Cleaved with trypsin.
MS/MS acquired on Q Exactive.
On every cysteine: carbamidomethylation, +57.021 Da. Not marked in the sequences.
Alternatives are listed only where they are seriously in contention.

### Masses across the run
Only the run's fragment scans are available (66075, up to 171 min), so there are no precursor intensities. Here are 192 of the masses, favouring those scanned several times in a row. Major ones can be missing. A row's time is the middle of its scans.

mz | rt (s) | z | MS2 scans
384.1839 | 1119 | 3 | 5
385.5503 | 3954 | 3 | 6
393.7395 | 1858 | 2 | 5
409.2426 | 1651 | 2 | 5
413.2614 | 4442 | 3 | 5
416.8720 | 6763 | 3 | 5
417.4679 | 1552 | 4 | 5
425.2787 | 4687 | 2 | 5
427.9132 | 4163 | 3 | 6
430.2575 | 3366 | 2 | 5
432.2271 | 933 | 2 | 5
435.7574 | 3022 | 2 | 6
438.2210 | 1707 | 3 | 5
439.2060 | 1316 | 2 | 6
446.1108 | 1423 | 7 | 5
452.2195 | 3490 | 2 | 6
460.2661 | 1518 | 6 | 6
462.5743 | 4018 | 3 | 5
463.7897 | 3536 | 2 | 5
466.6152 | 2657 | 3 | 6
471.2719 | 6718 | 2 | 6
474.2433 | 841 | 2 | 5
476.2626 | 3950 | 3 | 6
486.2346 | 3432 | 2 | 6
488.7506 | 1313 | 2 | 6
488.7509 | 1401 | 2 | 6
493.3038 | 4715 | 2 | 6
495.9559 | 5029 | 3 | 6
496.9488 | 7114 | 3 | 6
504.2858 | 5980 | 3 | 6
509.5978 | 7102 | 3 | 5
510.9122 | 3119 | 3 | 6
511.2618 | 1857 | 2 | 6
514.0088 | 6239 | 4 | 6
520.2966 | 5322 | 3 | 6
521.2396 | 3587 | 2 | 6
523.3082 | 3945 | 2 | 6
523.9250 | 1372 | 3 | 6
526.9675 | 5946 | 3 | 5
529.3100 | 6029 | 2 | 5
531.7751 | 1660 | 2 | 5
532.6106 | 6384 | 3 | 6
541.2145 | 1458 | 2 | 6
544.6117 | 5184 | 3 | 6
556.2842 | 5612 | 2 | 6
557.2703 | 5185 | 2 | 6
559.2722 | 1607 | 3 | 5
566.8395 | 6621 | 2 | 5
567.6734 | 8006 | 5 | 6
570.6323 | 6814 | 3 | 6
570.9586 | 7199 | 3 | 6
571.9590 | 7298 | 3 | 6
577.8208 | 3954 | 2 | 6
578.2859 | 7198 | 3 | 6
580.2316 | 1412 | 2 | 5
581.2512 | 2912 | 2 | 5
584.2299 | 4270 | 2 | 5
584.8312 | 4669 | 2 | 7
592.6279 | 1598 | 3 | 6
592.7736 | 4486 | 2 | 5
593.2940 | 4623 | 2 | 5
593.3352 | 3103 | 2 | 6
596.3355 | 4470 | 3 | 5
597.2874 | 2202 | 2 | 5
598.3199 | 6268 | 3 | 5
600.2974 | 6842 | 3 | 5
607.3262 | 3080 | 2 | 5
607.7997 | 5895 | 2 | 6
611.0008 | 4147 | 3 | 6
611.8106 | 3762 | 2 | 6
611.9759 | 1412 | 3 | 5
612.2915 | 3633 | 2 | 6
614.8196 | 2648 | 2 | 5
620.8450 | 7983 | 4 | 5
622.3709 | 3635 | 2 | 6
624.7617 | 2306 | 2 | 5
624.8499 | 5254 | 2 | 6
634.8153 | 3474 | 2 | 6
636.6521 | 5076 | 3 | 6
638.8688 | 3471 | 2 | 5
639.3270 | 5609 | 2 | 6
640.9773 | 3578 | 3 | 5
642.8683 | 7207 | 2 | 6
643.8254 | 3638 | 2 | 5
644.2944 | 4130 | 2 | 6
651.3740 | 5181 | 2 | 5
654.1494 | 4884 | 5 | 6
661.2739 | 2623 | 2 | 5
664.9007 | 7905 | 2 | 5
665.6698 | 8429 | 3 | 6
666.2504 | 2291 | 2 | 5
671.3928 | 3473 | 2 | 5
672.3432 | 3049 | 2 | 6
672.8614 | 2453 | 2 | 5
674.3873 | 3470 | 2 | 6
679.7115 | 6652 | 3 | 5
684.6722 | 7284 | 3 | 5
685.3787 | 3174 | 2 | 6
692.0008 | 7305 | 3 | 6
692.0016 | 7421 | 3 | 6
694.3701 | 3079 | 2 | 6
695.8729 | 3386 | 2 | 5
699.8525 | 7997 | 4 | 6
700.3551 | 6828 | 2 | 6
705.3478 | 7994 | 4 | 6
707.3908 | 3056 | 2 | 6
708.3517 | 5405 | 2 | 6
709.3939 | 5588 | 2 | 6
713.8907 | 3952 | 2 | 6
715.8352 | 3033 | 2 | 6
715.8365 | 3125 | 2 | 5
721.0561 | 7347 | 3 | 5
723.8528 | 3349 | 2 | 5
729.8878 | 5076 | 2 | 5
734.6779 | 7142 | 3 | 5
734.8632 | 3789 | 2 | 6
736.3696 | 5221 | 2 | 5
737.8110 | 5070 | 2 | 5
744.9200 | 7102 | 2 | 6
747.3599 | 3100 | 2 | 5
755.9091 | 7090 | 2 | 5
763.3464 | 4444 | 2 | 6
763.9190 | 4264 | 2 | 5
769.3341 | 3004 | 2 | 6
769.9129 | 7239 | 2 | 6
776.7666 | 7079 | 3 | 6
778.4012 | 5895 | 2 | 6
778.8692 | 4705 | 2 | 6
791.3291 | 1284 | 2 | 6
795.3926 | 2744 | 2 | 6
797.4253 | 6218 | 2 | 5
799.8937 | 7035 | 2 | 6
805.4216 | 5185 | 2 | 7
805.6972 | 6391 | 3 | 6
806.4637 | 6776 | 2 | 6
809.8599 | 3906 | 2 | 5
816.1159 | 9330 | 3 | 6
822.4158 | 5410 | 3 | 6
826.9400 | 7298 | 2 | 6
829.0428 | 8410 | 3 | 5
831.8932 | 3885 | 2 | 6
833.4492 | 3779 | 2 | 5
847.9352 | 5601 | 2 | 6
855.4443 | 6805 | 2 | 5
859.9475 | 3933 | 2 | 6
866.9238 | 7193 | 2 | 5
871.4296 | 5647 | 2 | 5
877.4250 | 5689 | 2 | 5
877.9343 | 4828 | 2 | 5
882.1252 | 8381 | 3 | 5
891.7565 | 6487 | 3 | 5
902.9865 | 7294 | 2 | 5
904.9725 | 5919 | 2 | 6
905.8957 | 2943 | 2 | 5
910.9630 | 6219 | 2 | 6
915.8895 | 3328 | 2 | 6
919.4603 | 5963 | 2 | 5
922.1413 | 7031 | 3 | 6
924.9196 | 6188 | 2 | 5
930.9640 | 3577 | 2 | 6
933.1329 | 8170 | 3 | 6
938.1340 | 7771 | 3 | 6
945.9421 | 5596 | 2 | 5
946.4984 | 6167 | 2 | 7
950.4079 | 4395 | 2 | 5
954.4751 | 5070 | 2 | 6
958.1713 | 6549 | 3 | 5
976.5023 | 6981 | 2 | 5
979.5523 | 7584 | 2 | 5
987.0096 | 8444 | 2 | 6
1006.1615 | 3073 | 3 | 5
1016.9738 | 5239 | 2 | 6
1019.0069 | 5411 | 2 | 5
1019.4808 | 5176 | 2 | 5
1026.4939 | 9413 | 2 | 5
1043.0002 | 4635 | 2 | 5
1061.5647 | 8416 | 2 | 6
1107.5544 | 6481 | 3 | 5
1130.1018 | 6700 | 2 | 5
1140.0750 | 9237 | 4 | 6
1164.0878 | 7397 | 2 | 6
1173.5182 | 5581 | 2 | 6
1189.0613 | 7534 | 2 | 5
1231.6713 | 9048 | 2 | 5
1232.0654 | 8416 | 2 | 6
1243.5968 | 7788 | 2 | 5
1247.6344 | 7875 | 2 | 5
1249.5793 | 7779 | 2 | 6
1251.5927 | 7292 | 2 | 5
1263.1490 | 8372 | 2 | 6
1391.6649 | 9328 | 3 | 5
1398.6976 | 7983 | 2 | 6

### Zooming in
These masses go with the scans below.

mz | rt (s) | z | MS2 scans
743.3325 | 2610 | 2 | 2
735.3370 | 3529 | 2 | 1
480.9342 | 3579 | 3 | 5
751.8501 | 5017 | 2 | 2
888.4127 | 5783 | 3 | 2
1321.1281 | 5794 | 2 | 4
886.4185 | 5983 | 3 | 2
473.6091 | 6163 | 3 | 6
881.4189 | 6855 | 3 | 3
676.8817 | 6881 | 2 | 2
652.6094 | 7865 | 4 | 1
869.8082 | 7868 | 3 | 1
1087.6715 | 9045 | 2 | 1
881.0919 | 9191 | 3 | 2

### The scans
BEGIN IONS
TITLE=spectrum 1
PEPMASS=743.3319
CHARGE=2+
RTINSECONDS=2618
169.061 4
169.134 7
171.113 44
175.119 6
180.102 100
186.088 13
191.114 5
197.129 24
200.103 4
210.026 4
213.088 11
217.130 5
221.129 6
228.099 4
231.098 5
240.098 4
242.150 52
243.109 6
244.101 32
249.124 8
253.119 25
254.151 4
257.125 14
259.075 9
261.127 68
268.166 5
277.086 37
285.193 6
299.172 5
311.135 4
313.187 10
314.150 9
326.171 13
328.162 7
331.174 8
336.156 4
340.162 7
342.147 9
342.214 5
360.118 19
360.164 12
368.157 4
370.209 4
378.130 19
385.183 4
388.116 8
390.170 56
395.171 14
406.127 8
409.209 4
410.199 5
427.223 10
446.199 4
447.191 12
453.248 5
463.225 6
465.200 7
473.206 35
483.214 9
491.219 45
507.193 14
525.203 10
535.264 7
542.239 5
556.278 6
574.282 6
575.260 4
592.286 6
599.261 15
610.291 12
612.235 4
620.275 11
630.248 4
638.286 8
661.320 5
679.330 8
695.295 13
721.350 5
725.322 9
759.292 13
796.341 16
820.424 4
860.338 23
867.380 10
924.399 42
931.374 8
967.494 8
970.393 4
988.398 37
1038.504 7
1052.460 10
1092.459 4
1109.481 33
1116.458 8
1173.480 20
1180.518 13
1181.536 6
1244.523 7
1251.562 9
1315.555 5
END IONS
What each peak is:
m/z 175.119: y1+ +R
m/z 395.171: y3+ +GM[+31.9898]
m/z 542.239: y4+ +F
m/z 599.261: y5+ +G
m/z 759.292: y6+ +C
m/z 860.338: y7+ +T
m/z 931.374: y8+ +A
m/z 988.398: y9+ +G
m/z 1116.458: y10+ +Q
m/z 1173.480: y11+ +G
m/z 1244.523: y12+ +A
m/z 1315.555: y13+ +A
m/z 171.113: b2+ +GI
m/z 242.150: b3+ +A
m/z 313.187: b4+ +A
m/z 370.209: b5+ +G
m/z 970.393: y9-H2O+
m/z 285.193: a4+
m/z 342.214: a5+
m/z 200.103: int AAG
m/z 243.109: int GQG
m/z 257.125: int AGQ
m/z 328.162: int AAGQ
Rank 1: GIAAGQGATCGFGM[+31.9898]R
Estimated probability: 90%

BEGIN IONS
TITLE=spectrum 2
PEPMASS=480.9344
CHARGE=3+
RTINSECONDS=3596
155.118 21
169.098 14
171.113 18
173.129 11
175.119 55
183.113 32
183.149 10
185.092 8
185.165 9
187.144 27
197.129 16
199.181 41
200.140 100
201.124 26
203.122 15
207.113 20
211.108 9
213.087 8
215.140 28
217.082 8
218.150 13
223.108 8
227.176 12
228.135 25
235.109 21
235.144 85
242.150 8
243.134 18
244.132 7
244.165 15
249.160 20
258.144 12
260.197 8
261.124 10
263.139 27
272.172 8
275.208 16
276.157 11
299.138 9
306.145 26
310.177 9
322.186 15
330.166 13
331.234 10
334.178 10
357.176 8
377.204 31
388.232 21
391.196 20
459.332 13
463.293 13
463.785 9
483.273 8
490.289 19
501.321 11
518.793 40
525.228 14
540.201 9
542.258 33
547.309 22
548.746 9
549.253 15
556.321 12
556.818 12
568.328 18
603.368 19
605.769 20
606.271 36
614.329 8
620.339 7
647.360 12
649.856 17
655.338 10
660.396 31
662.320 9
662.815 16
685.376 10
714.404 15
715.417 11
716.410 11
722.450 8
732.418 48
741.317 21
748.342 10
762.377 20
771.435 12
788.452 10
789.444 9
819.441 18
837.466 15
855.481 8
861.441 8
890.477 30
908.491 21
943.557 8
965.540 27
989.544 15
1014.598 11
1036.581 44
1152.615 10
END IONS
What each peak is:
m/z 275.208: y2+ +KK
m/z 459.332: y4+ +AL
m/z 965.540: y9+
m/z 483.273: y9++
m/z 1036.581: y10+ +A
m/z 518.793: y10++
m/z 568.328: y11++ +V
m/z 649.856: y12++ +Y
m/z 685.376: y13++ +A
m/z 306.145: b3+ +AAY
m/z 741.317: b8+
Rank 1: AAYVAGADLQALKK with a sodium ion in place of a proton (+21.982 Da) (unlocalised)
Estimated probability: 40%

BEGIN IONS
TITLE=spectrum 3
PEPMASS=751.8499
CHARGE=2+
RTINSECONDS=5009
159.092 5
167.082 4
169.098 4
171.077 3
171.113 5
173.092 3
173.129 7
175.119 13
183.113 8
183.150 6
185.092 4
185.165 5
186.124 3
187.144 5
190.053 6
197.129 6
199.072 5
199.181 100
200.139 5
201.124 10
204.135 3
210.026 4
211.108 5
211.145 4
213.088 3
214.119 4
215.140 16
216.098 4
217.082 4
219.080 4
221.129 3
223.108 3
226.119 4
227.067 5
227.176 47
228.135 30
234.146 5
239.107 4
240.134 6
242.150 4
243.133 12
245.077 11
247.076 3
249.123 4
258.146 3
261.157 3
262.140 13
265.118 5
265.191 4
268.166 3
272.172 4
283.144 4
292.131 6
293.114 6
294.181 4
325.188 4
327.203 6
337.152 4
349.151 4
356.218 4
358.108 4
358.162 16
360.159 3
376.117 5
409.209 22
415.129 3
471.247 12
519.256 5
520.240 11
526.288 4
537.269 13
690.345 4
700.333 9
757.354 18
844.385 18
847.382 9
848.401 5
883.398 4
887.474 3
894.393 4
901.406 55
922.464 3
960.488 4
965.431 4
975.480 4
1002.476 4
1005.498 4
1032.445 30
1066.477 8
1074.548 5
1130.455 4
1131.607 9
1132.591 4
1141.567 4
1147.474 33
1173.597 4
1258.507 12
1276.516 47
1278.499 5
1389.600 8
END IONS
What each peak is: none made
Rank 1: none found

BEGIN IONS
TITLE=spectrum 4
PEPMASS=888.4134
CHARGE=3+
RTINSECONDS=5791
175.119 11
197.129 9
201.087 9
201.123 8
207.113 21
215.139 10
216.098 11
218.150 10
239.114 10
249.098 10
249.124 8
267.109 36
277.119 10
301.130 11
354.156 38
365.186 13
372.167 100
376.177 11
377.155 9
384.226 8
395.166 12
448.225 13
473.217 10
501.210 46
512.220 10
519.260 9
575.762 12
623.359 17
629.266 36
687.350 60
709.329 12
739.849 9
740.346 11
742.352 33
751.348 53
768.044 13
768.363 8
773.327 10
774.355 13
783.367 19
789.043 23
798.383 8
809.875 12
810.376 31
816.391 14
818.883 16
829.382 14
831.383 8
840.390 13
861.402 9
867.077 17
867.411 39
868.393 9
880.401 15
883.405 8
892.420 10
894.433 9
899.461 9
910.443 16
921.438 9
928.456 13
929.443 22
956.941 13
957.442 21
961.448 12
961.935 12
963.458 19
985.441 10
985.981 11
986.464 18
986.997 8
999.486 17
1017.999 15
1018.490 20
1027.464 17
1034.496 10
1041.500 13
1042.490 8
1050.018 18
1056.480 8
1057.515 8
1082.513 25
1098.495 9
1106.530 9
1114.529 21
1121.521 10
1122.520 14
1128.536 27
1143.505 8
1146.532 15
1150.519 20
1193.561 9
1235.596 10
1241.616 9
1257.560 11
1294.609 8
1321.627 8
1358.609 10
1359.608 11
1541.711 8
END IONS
What each peak is:
m/z 218.150: y2+ +AK
m/z 1098.495: y10+
m/z 868.393: y16++
m/z 961.448: y18++ +SV
m/z 1146.532: y21++ +EQL
m/z 810.376: y22+++ +H
m/z 372.167: b3+ +AYH
m/z 501.210: b4+ +E
m/z 629.266: b5+ +Q
m/z 742.352: b6+ +L
m/z 829.382: b7+ +S
m/z 928.456: b8+ +V
m/z 999.486: b9+ +A
m/z 1150.519: b10+ +E[+21.9819]
m/z 575.762: b10++
m/z 739.849: b13++ +ITN
m/z 783.367: b14++ +S
m/z 201.123: y2-NH3+
m/z 354.156: b3-H2O+
m/z 910.443: b8-H2O+
m/z 774.355: b14-H2O++
m/z 207.113: a2+
m/z 473.217: a4+
m/z 1122.520: a10+
m/z 377.155: int HEQ-H2O
m/z 395.166: int HEQ
m/z 740.346: b13++ M+1
Rank 1: AYHEQLSVAEITNSSFEPASMMAK and a sodium ion in place of a proton (+21.982 Da), position not fixed by the fragments
Estimated probability: 40%

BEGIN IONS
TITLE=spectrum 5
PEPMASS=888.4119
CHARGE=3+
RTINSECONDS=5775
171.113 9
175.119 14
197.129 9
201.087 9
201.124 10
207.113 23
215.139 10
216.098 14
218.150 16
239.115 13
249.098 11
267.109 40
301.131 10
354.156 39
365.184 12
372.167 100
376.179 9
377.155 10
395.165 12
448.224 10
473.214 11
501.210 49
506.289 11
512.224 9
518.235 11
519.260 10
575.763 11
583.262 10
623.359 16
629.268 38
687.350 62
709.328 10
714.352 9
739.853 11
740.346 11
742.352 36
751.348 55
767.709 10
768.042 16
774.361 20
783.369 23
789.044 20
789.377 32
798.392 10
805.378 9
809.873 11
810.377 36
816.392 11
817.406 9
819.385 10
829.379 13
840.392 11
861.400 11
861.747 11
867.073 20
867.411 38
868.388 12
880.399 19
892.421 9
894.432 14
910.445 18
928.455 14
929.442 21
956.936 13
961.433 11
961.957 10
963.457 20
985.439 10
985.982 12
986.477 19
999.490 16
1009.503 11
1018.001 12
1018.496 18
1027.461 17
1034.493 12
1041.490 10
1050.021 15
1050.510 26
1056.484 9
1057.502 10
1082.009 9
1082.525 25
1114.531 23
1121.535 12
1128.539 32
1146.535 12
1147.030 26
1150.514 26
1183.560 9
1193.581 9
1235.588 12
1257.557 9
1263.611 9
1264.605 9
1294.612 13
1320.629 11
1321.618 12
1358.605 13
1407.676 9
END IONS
What each peak is:
m/z 218.150: y2+ +AK
m/z 868.388: y16++
m/z 961.433: y18++ +SV
m/z 1082.009: y20++ +QL
m/z 1146.535: y21++ +E
m/z 810.377: y22+++ +H
m/z 372.167: b3+ +AYH
m/z 501.210: b4+ +E
m/z 629.268: b5+ +Q
m/z 742.352: b6+ +L
m/z 829.379: b7+ +S
m/z 928.455: b8+ +V
m/z 999.490: b9+ +A
m/z 1150.514: b10+ +E[+21.9819]
m/z 575.763: b10++
m/z 1263.611: b11+ +I
m/z 739.853: b13++ +TN
m/z 783.369: b14++ +S
m/z 201.124: y2-NH3+
m/z 354.156: b3-H2O+
m/z 910.445: b8-H2O+
m/z 774.361: b14-H2O++
m/z 207.113: a2+
m/z 473.214: a4+
m/z 377.155: int HEQ-H2O
m/z 395.165: int HEQ
m/z 1147.030: y21++ M+1
m/z 1264.605: b11+ M+1
Rank 1: AYHEQLSVAEITNSSFEPASMMAK and a sodium ion in place of a proton (+21.982 Da), position not fixed by the fragments
Estimated probability: 90%

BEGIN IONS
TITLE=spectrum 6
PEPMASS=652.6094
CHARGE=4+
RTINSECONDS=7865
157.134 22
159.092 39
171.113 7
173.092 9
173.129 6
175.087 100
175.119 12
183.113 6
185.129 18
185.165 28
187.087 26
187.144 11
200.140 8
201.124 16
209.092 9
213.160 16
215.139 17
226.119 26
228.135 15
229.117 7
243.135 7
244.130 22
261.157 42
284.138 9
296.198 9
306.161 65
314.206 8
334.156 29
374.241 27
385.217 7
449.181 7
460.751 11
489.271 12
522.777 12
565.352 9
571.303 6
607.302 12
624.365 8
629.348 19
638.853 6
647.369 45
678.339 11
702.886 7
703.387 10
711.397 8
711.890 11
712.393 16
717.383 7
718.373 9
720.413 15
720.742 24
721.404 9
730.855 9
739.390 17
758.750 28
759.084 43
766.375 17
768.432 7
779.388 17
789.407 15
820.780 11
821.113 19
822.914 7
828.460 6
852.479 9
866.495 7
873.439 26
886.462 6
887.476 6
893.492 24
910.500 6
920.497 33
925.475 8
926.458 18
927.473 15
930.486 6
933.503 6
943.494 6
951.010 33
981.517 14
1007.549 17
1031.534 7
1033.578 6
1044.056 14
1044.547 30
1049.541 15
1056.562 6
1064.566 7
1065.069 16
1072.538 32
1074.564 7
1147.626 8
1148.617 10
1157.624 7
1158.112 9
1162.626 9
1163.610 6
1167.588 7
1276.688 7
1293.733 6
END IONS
What each peak is:
m/z 261.157: y2+ +NK
m/z 374.241: y3+ +L
m/z 489.271: y4+ +D
m/z 1293.733: y12+
m/z 647.369: y12++
m/z 711.890: y13++ +E
m/z 768.432: y14++ +I
m/z 720.413: y19+++
m/z 758.750: y20+++ +D
m/z 820.780: y21+++ +W
m/z 334.156: b2+ +FW
m/z 449.181: b3+ +D
m/z 718.373: b5+ +LR
m/z 789.407: b6+ +A
m/z 886.462: b7+ +P
m/z 1072.538: b8+ +W
m/z 821.113: b21+++
m/z 244.130: y2-NH3+
m/z 1276.688: y12-NH3+
m/z 638.853: y12-NH3++
m/z 702.886: y13-H2O++
m/z 703.387: y13-NH3++
m/z 852.479: y15-H2O++
m/z 306.161: a2+
m/z 1044.547: a8+
m/z 571.303: int WDLR
m/z 159.092: immonium W
m/z 712.393: y13++ M+1
m/z 720.742: y19+++ M+1
m/z 759.084: y20+++ M+1
Rank 1: FWDLRAPWIEPLRGPNGLDLNK
Estimated probability: 99%

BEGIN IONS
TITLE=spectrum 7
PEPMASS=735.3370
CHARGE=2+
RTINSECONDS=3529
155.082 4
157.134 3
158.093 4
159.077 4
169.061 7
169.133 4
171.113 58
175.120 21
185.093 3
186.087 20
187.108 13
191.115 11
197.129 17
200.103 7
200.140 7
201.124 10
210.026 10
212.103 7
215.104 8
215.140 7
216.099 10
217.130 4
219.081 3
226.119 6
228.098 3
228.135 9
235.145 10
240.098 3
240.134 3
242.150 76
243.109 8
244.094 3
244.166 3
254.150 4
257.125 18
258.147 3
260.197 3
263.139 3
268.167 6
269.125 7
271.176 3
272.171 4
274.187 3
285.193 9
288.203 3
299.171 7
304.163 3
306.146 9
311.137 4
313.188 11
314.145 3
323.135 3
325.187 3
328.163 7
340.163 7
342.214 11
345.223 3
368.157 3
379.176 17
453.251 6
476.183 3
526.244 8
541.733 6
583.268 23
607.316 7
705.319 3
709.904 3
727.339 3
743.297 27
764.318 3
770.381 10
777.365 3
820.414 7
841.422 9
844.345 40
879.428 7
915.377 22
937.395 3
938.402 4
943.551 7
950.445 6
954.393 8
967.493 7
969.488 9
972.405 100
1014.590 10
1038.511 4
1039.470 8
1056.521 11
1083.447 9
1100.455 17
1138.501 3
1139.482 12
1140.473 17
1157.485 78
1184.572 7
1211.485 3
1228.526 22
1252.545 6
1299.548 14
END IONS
Relative to scan 1, this peptide measures about 15.99 Da lighter. The peaks in common include scan 1's b2+, b3+, b4+ and y1+. Moved by the same mass: scan 1's y3+ to 379.176, y4+ to 526.244, y5+ to 583.268, y6+ to 743.297, y7+ to 844.345.
What each peak is:
m/z 175.120: y1+ +R
m/z 379.176: y3+ +GM[+15.9949]
m/z 526.244: y4+ +F
m/z 583.268: y5+ +G
m/z 743.297: y6+ +C
m/z 844.345: y7+ +T
m/z 915.377: y8+ +A
m/z 972.405: y9+ +G
m/z 1100.455: y10+ +Q
m/z 1157.485: y11+ +G
m/z 1228.526: y12+ +A
m/z 1299.548: y13+ +A
m/z 171.113: b2+ +GI
m/z 242.150: b3+ +A
m/z 313.188: b4+ +A
m/z 158.093: y1-NH3+
m/z 954.393: y9-H2O+
m/z 1083.447: y10-NH3+
m/z 541.733: y10-H2O++
m/z 1139.482: y11-H2O+
m/z 1211.485: y12-NH3+
m/z 285.193: a4+
m/z 186.087: int GQ
m/z 200.103: int AAG
m/z 243.109: int GQG
m/z 257.125: int AGQ
m/z 314.145: int AGQG
m/z 328.163: int AAGQ
Rank 1: GIAAGQGATCGFGM[+15.9949]R
Estimated probability: 99%

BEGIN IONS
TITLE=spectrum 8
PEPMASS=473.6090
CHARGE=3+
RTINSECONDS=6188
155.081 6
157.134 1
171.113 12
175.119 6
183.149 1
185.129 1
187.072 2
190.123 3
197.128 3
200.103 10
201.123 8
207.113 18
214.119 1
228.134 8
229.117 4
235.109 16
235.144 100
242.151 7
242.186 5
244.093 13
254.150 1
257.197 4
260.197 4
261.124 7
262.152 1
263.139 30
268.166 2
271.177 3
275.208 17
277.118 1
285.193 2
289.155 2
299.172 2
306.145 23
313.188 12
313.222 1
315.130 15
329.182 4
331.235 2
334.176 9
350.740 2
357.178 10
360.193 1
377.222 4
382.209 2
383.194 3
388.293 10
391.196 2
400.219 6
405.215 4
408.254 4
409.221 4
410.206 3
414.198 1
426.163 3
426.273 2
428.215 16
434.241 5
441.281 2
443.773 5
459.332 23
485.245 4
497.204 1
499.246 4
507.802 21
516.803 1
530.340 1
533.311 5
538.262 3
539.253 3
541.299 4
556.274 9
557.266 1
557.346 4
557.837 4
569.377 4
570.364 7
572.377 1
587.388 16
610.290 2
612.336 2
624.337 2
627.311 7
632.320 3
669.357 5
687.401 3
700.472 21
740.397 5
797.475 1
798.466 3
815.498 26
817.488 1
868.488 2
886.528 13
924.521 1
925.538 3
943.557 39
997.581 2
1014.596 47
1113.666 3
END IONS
What each peak is:
m/z 275.208: y2+ +KK
m/z 388.293: y3+ +L
m/z 459.332: y4+ +A
m/z 587.388: y5+ +Q
m/z 700.472: y6+ +L
m/z 350.740: y6++
m/z 815.498: y7+ +D
m/z 408.254: y7++
m/z 443.773: y8++ +A
m/z 943.557: y9+ +G
m/z 1014.596: y10+ +A
m/z 507.802: y10++
m/z 1113.666: y11+ +V
m/z 306.145: b3+ +AAY
m/z 405.215: b4+ +V
m/z 257.197: y2-H2O+
m/z 570.364: y5-NH3+
m/z 798.466: y7-NH3+
m/z 200.103: int AGA
m/z 228.134: int VAG
m/z 244.093: int GAD
m/z 299.172: int VAGA
m/z 313.188: int LQA
m/z 313.222: int ALK
m/z 315.130: int AGAD
m/z 334.176: int AYV
m/z 357.178: int DLQ
m/z 391.196: int YVAG
m/z 426.273: int LQAL
m/z 428.215: int ADLQ
m/z 441.281: int QALK
Rank 1: AAYVAGADLQALKK
Estimated probability: 99%

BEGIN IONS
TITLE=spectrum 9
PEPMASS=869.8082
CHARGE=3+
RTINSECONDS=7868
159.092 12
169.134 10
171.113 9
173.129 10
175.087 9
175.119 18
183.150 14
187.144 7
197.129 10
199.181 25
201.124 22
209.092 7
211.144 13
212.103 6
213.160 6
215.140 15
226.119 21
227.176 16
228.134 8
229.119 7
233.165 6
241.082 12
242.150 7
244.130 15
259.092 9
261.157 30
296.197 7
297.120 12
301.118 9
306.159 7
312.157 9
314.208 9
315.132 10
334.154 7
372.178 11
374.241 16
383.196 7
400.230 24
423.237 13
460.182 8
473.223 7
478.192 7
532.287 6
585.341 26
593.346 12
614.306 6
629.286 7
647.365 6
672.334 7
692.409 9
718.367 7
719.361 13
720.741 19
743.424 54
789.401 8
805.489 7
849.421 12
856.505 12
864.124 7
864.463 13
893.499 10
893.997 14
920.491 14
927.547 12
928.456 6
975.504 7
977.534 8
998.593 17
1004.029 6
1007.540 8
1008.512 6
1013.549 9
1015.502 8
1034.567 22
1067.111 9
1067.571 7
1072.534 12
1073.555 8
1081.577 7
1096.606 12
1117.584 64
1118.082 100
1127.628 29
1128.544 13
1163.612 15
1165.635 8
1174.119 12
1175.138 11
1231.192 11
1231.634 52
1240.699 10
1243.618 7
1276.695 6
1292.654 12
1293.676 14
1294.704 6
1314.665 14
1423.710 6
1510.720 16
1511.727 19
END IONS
Same neutral mass as scan 6, in a different charge state and at about the same time. The peaks in common include that scan's b2+, b5+, b6+, b8+, y2+, y3+ and y12++.
What each peak is:
m/z 261.157: y2+ +NK
m/z 374.241: y3+ +L
m/z 647.365: y12++
m/z 334.154: b2+ +FW
m/z 718.367: b5+ +DLR
m/z 789.401: b6+ +A
m/z 1072.534: b8+ +PW
m/z 1314.665: b10+ +IE
m/z 1117.584: b19++
m/z 1174.119: b20++ +L
m/z 244.130: y2-NH3+
m/z 1276.695: y12-NH3+
m/z 306.159: a2+
m/z 864.124: parent-NH3+++
m/z 159.092: immonium W
m/z 864.463: parent-NH3+++ M+1
m/z 1118.082: b19++ M+1
Rank 1: FWDLRAPWIEPLRGPNGLDLNK
Estimated probability: 90%

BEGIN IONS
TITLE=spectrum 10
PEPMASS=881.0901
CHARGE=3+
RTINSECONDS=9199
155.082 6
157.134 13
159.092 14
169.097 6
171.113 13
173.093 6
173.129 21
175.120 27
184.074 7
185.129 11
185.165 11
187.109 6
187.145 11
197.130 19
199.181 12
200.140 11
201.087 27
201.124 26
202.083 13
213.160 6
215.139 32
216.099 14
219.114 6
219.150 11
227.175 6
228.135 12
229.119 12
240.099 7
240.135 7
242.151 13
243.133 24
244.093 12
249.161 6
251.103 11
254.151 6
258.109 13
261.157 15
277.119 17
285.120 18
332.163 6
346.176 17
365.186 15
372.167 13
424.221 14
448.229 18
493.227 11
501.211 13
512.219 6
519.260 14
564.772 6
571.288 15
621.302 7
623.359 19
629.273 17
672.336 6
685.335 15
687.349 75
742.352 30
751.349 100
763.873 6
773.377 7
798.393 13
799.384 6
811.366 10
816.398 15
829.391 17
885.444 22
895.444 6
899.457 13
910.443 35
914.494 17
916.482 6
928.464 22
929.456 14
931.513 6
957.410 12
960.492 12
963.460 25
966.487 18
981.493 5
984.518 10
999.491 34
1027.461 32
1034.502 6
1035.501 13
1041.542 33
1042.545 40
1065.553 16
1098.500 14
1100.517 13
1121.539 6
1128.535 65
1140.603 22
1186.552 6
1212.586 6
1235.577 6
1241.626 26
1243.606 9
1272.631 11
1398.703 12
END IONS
Compared with scan 5, the neutral mass is about 21.97 Da lighter. Shared peaks include scan 5's b3+, b4+, b5+, b6+, b7+, b8+ and b9+. Shifted by that mass, divided by the ion's charge: that scan's b10+ to 1128.535, b10++ to 564.772, b11+ to 1241.626.
What each peak is:
m/z 1098.500: y10+
m/z 372.167: b3+ +AYH
m/z 501.211: b4+ +E
m/z 629.273: b5+ +Q
m/z 742.352: b6+ +L
m/z 829.391: b7+ +S
m/z 928.464: b8+ +V
m/z 999.491: b9+ +A
m/z 1128.535: b10+ +E
m/z 564.772: b10++
m/z 1241.626: b11+ +I
m/z 200.140: y2-H2O+
m/z 201.124: y2-NH3+
m/z 332.163: y3-NH3+
m/z 811.366: b7-H2O+
m/z 910.443: b8-H2O+
m/z 981.493: b9-H2O+
m/z 763.873: b14-NH3++
Rank 1: AYHEQLSVAEITNSSFEPASMMAK
Estimated probability: 90%

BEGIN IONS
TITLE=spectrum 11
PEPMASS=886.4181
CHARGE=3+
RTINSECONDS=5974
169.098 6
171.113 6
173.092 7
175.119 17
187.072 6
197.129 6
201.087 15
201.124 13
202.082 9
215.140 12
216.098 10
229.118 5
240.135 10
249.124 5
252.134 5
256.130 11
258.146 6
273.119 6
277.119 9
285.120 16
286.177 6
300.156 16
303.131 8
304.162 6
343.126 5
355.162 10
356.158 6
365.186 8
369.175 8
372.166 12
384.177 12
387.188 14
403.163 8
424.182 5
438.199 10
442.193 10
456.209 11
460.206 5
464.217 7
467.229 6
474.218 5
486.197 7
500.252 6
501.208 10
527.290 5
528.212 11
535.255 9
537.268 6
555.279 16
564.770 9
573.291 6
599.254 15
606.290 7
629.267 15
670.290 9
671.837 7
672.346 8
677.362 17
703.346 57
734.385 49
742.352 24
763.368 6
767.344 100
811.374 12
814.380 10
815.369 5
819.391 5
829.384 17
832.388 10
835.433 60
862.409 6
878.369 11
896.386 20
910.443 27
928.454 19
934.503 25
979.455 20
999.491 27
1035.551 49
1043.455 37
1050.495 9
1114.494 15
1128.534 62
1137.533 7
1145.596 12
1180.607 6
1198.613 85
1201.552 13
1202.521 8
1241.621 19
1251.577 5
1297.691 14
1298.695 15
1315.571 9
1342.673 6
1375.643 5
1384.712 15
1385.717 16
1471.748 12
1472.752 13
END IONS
Against scan 10, this peptide measures about 15.98 Da heavier. Shared peaks include that scan's b5+, b6+, b7+, b8+, b9+, b10+, b10++ and b11+. Moved by the same mass: scan 10's y10+ to 1114.494.
What each peak is:
m/z 365.186: y3+ +M[+15.9949]AK
m/z 1114.494: y10+
m/z 1315.571: y12+ +NS
m/z 372.166: b3+ +AYH
m/z 501.208: b4+ +E
m/z 629.267: b5+ +Q
m/z 742.352: b6+ +L
m/z 829.384: b7+ +S
m/z 928.454: b8+ +V
m/z 999.491: b9+ +A
m/z 500.252: b9++
m/z 1128.534: b10+ +E
m/z 564.770: b10++
m/z 1241.621: b11+ +I
m/z 1342.673: b12+ +T
m/z 671.837: b12++
m/z 201.124: y2-NH3+
m/z 1050.495: y10-CH4SO+
m/z 1137.533: y11-CH4SO+
m/z 1251.577: y12-CH4SO+
m/z 811.374: b7-H2O+
m/z 910.443: b8-H2O+
m/z 763.368: b14-H2O++
m/z 240.135: int SVA-H2O
m/z 256.130: int PAS
m/z 258.146: int SVA
m/z 285.120: int TNS-H2O
m/z 300.156: int VAE
m/z 303.131: int TNS
m/z 387.188: int SVAE
Rank 1: AYHEQLSVAEITNSSFEPASMM[+15.9949]AK
Estimated probability: 90%
Other candidates: AYHEQLSVAEITNSSFEPASM[+15.9949]MAK (10%)
The site of the modification is ambiguous.

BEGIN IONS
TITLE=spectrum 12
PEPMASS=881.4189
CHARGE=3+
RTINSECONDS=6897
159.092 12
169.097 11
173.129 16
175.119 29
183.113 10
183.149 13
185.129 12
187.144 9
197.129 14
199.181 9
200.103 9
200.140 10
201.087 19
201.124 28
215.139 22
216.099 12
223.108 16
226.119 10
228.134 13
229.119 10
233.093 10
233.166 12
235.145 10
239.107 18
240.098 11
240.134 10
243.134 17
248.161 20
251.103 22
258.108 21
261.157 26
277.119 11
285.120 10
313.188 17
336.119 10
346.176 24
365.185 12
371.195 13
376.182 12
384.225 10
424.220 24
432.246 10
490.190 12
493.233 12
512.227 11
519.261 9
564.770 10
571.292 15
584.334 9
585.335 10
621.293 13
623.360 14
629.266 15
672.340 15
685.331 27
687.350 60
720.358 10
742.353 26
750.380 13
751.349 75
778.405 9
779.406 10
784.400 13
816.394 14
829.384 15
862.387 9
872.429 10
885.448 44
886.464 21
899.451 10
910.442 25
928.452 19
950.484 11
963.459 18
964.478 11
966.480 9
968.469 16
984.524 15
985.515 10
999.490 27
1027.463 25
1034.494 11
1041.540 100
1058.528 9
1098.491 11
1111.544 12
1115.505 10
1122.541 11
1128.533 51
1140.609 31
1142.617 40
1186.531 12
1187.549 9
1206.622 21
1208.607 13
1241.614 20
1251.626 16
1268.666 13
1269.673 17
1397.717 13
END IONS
What each peak is:
m/z 1098.491: y10+
m/z 629.266: b5+
m/z 742.353: b6+ +L
m/z 829.384: b7+ +S
m/z 928.452: b8+ +V
m/z 999.490: b9+ +A
m/z 1128.533: b10+ +E
m/z 564.770: b10++
m/z 1241.614: b11+ +I
m/z 200.140: y2-H2O+
m/z 201.124: y2-NH3+
m/z 910.442: b8-H2O+
Rank 1: AYHEQLSVAEITNSSFEPASMMAK with an M+1 precursor
Estimated probability: 35%
Other candidates: AYHEQLSVAEITN[+0.9840]SSFEPASMMAK (10%)
Deamidation and a 13C precursor both add about 1 Da.

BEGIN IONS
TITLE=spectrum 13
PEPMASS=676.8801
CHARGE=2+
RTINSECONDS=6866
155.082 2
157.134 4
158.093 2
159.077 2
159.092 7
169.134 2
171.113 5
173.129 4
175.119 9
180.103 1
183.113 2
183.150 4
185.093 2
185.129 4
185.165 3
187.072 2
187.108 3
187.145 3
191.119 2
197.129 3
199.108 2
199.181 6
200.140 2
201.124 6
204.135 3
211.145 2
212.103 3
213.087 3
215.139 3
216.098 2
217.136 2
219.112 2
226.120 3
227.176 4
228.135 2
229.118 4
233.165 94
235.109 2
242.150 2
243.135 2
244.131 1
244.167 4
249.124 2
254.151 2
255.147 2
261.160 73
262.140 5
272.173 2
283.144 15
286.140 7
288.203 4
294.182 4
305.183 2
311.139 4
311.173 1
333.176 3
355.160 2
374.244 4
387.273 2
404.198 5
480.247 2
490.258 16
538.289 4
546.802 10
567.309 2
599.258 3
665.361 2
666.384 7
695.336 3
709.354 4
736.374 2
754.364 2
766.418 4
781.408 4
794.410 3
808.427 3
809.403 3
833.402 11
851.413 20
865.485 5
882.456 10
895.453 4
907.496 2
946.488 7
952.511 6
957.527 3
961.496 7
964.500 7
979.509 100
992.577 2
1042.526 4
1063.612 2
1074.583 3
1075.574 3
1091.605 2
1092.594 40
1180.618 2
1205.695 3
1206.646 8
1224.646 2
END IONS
What each peak is:
m/z 262.140: y2+ +DK
m/z 333.176: y3+ +A
m/z 781.408: y7+
m/z 882.456: y8+ +T
m/z 979.509: y9+ +P
m/z 490.258: y9++
m/z 1092.594: y10+ +L
m/z 546.802: y10++
m/z 261.160: b2+ +FI
m/z 374.244: b3+ +L
m/z 709.354: b6+ +PTD[+21.9819]
m/z 808.427: b7+ +V
m/z 907.496: b8+ +V
m/z 1091.605: b10+ +LA
m/z 1206.646: b11+ +D
m/z 244.131: y2-H2O+
m/z 961.496: y9-H2O+
m/z 1074.583: y10-H2O+
m/z 1075.574: y10-NH3+
m/z 538.289: y10-NH3++
m/z 233.165: a2+
m/z 1063.612: a10+
m/z 157.134: int LA-CO
m/z 159.077: int AD-CO
m/z 171.113: int PT-CO
m/z 183.150: int LP-CO
m/z 185.129: int LA
m/z 187.072: int AD
m/z 199.108: int PT
m/z 199.181: int IL-CO
m/z 211.145: int LP
m/z 227.176: int IL
Rank 1: FILPTDVVLADK and a sodium ion in place of a proton (+21.982 Da), position not fixed by the fragments
Estimated probability: 90%

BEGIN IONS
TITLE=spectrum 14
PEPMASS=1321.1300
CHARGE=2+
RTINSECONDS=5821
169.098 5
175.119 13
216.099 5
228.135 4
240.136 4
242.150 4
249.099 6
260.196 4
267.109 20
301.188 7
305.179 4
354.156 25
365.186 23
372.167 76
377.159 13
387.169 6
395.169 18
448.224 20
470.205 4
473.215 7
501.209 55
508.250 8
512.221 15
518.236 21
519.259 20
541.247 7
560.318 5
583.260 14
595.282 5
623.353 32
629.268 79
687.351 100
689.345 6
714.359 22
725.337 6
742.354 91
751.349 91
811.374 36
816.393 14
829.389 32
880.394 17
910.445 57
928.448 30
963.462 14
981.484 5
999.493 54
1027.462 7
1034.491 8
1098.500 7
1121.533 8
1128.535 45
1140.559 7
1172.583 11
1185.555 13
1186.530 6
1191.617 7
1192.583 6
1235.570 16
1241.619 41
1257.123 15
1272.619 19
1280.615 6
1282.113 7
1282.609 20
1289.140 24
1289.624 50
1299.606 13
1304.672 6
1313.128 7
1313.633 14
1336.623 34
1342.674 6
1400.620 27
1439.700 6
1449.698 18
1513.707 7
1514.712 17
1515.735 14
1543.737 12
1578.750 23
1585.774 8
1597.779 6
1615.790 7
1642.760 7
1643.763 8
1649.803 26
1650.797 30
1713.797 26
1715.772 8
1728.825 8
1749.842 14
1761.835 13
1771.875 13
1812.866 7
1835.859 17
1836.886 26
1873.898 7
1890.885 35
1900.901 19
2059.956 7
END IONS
The same neutral mass as scan 10, in a different charge state, but 56 min earlier. Recurring here: scan 10's b5+, b6+, b7+, b8+, b9+, b10+, b11+ and y10+.
What each peak is:
m/z 1098.500: y10+
m/z 1400.620: y13+ +TNS
m/z 1513.707: y14+ +I
m/z 1642.760: y15+ +E
m/z 1713.797: y16+ +A
m/z 1812.866: y17+ +V
m/z 372.167: b3+ +AYH
m/z 501.209: b4+ +E
m/z 629.268: b5+ +Q
m/z 742.354: b6+ +L
m/z 829.389: b7+ +S
m/z 928.448: b8+ +V
m/z 999.493: b9+ +A
m/z 1128.535: b10+ +E
m/z 1241.619: b11+ +I
m/z 1342.674: b12+ +T
m/z 1543.737: b14+ +NS
m/z 354.156: b3-H2O+
m/z 725.337: b6-NH3+
m/z 811.374: b7-H2O+
m/z 910.445: b8-H2O+
m/z 981.484: b9-H2O+
m/z 1439.700: b13-NH3+
m/z 473.215: a4+
m/z 714.359: a6+
m/z 377.159: int HEQ-H2O
m/z 387.169: int PASM
m/z 395.169: int HEQ
m/z 508.250: int HEQL
m/z 1643.763: y15+ M+1
Rank 1: AYHEQLSVAEITNSSFEPASMMAK
Estimated probability: 90%

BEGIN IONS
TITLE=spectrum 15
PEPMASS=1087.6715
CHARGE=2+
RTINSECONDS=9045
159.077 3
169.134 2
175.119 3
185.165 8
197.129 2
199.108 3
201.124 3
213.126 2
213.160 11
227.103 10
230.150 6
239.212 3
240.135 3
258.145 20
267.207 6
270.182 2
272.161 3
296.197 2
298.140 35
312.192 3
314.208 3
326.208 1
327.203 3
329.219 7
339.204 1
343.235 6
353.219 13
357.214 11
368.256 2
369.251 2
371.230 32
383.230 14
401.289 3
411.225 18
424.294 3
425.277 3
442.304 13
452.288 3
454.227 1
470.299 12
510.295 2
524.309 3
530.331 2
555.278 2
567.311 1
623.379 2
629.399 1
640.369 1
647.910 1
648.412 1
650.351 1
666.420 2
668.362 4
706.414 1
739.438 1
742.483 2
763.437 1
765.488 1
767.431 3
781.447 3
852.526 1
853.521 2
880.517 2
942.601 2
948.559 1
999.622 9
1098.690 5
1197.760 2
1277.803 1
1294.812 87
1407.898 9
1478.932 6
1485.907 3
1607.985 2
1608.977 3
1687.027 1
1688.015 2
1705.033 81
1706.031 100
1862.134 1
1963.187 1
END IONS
What each peak is:
m/z 175.119: y1+ +R
m/z 401.289: y3+ +LL
m/z 530.331: y4+ +E
m/z 629.399: y5+ +V
m/z 742.483: y6+ +L
m/z 942.601: y8+ +SL
m/z 999.622: y9+ +G
m/z 1098.690: y10+ +V
m/z 1197.760: y11+ +V
m/z 1294.812: y12+ +P
m/z 647.910: y12++
m/z 1407.898: y13+ +I
m/z 1478.932: y14+ +A
m/z 1607.985: y15+ +E
m/z 1705.033: y16+ +P
m/z 213.160: b2+ +IV
m/z 314.208: b3+ +T
m/z 371.230: b4+ +G
m/z 470.299: b5+ +V
m/z 767.431: b8+ +PEA
m/z 880.517: b9+ +I
m/z 1687.027: y16-H2O+
m/z 1688.015: y16-NH3+
m/z 296.197: b3-H2O+
m/z 353.219: b4-H2O+
m/z 452.288: b5-H2O+
m/z 185.165: a2+
m/z 343.235: a4+
m/z 442.304: a5+
m/z 739.438: a8+
m/z 852.526: a9+
m/z 159.077: int TG
m/z 169.134: int VP-CO
m/z 197.129: int VP
m/z 199.108: int PE-CO
m/z 201.124: int VT
m/z 227.103: int PE
m/z 240.135: int VTG-H2O
m/z 258.145: int VTG
m/z 298.140: int PEA
m/z 357.214: int VTGV
m/z 411.225: int PEAI
m/z 648.412: y12++ M+1
m/z 1608.977: y15+ M+1
m/z 1706.031: y16+ M+1
Rank 1: IVTGVPEAIPVVGSLLVELLR
Estimated probability: 99%

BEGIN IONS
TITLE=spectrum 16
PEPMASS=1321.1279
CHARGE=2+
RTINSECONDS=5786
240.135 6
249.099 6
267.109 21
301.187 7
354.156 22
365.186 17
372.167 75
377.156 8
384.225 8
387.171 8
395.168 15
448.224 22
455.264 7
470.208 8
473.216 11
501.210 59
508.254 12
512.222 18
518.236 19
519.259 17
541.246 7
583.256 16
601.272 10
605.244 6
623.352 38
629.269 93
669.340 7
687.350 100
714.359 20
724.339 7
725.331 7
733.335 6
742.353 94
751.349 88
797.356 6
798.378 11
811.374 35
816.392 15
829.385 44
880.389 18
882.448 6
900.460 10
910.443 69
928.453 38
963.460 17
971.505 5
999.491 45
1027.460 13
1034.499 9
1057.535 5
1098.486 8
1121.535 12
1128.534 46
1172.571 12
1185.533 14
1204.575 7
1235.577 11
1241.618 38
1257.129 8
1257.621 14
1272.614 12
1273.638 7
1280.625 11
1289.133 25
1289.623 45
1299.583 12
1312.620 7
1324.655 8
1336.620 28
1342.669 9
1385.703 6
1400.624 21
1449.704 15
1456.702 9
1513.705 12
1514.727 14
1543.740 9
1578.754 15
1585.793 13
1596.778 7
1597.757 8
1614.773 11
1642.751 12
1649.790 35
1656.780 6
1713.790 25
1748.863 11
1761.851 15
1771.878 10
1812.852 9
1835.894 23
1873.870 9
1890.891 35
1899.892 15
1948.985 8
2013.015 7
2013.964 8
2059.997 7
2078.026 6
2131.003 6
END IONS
The same precursor as scan 14. The peaks in common include that scan's b11+, b12+, b14+, y13+, y14+, y15+, y16+ and y17+.
What each peak is:
m/z 1185.533: y11+
m/z 1299.583: y12+ +N
m/z 1400.624: y13+ +T
m/z 1513.705: y14+ +I
m/z 1642.751: y15+ +E
m/z 1713.790: y16+ +A
m/z 1812.852: y17+ +V
m/z 1899.892: y18+ +S
m/z 372.167: b3+ +AYH
m/z 501.210: b4+ +E
m/z 629.269: b5+ +Q
m/z 742.353: b6+ +L
m/z 829.385: b7+ +S
m/z 928.453: b8+ +V
m/z 999.491: b9+ +A
m/z 1128.534: b10+ +E
m/z 1241.618: b11+ +I
m/z 1342.669: b12+ +T
m/z 1456.702: b13+ +N
m/z 1543.740: b14+ +S
m/z 354.156: b3-H2O+
m/z 724.339: b6-H2O+
m/z 725.331: b6-NH3+
m/z 811.374: b7-H2O+
m/z 910.443: b8-H2O+
m/z 1324.655: b12-H2O+
m/z 473.216: a4+
m/z 601.272: a5+
m/z 714.359: a6+
m/z 900.460: a8+
m/z 249.099: int HE-H2O
m/z 267.109: int HE
m/z 377.156: int HEQ-H2O
m/z 387.171: int PASM
m/z 395.168: int HEQ
m/z 508.254: int HEQL
Rank 1: AYHEQLSVAEITNSSFEPASMMAK
Estimated probability: 99%

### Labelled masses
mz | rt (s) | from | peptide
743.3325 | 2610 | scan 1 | GIAAGQGATCGFGM[+31.9898]R
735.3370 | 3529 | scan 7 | GIAAGQGATCGFGM[+15.9949]R
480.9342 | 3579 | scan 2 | AAYVAGADLQALKK with a sodium ion in place of a proton (+21.982 Da) (unlocalised) (only a guess)
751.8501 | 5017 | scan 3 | unlabelled
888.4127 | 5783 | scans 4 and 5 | AYHEQLSVAEITNSSFEPASMMAK plus a sodium ion in place of a proton (+21.982 Da), site not determined
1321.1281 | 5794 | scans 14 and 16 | AYHEQLSVAEITNSSFEPASMMAK
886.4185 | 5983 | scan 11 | AYHEQLSVAEITNSSFEPASMM[+15.9949]AK (site uncertain)
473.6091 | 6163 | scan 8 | AAYVAGADLQALKK
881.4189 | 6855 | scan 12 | AYHEQLSVAEITNSSFEPASMMAK with an M+1 precursor (only a guess)
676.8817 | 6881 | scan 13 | FILPTDVVLADK with a sodium ion in place of a proton (+21.982 Da); the site is not settled
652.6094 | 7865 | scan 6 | FWDLRAPWIEPLRGPNGLDLNK
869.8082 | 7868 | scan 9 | FWDLRAPWIEPLRGPNGLDLNK
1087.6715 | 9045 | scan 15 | IVTGVPEAIPVVGSLLVELLR
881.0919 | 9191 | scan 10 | AYHEQLSVAEITNSSFEPASMMAK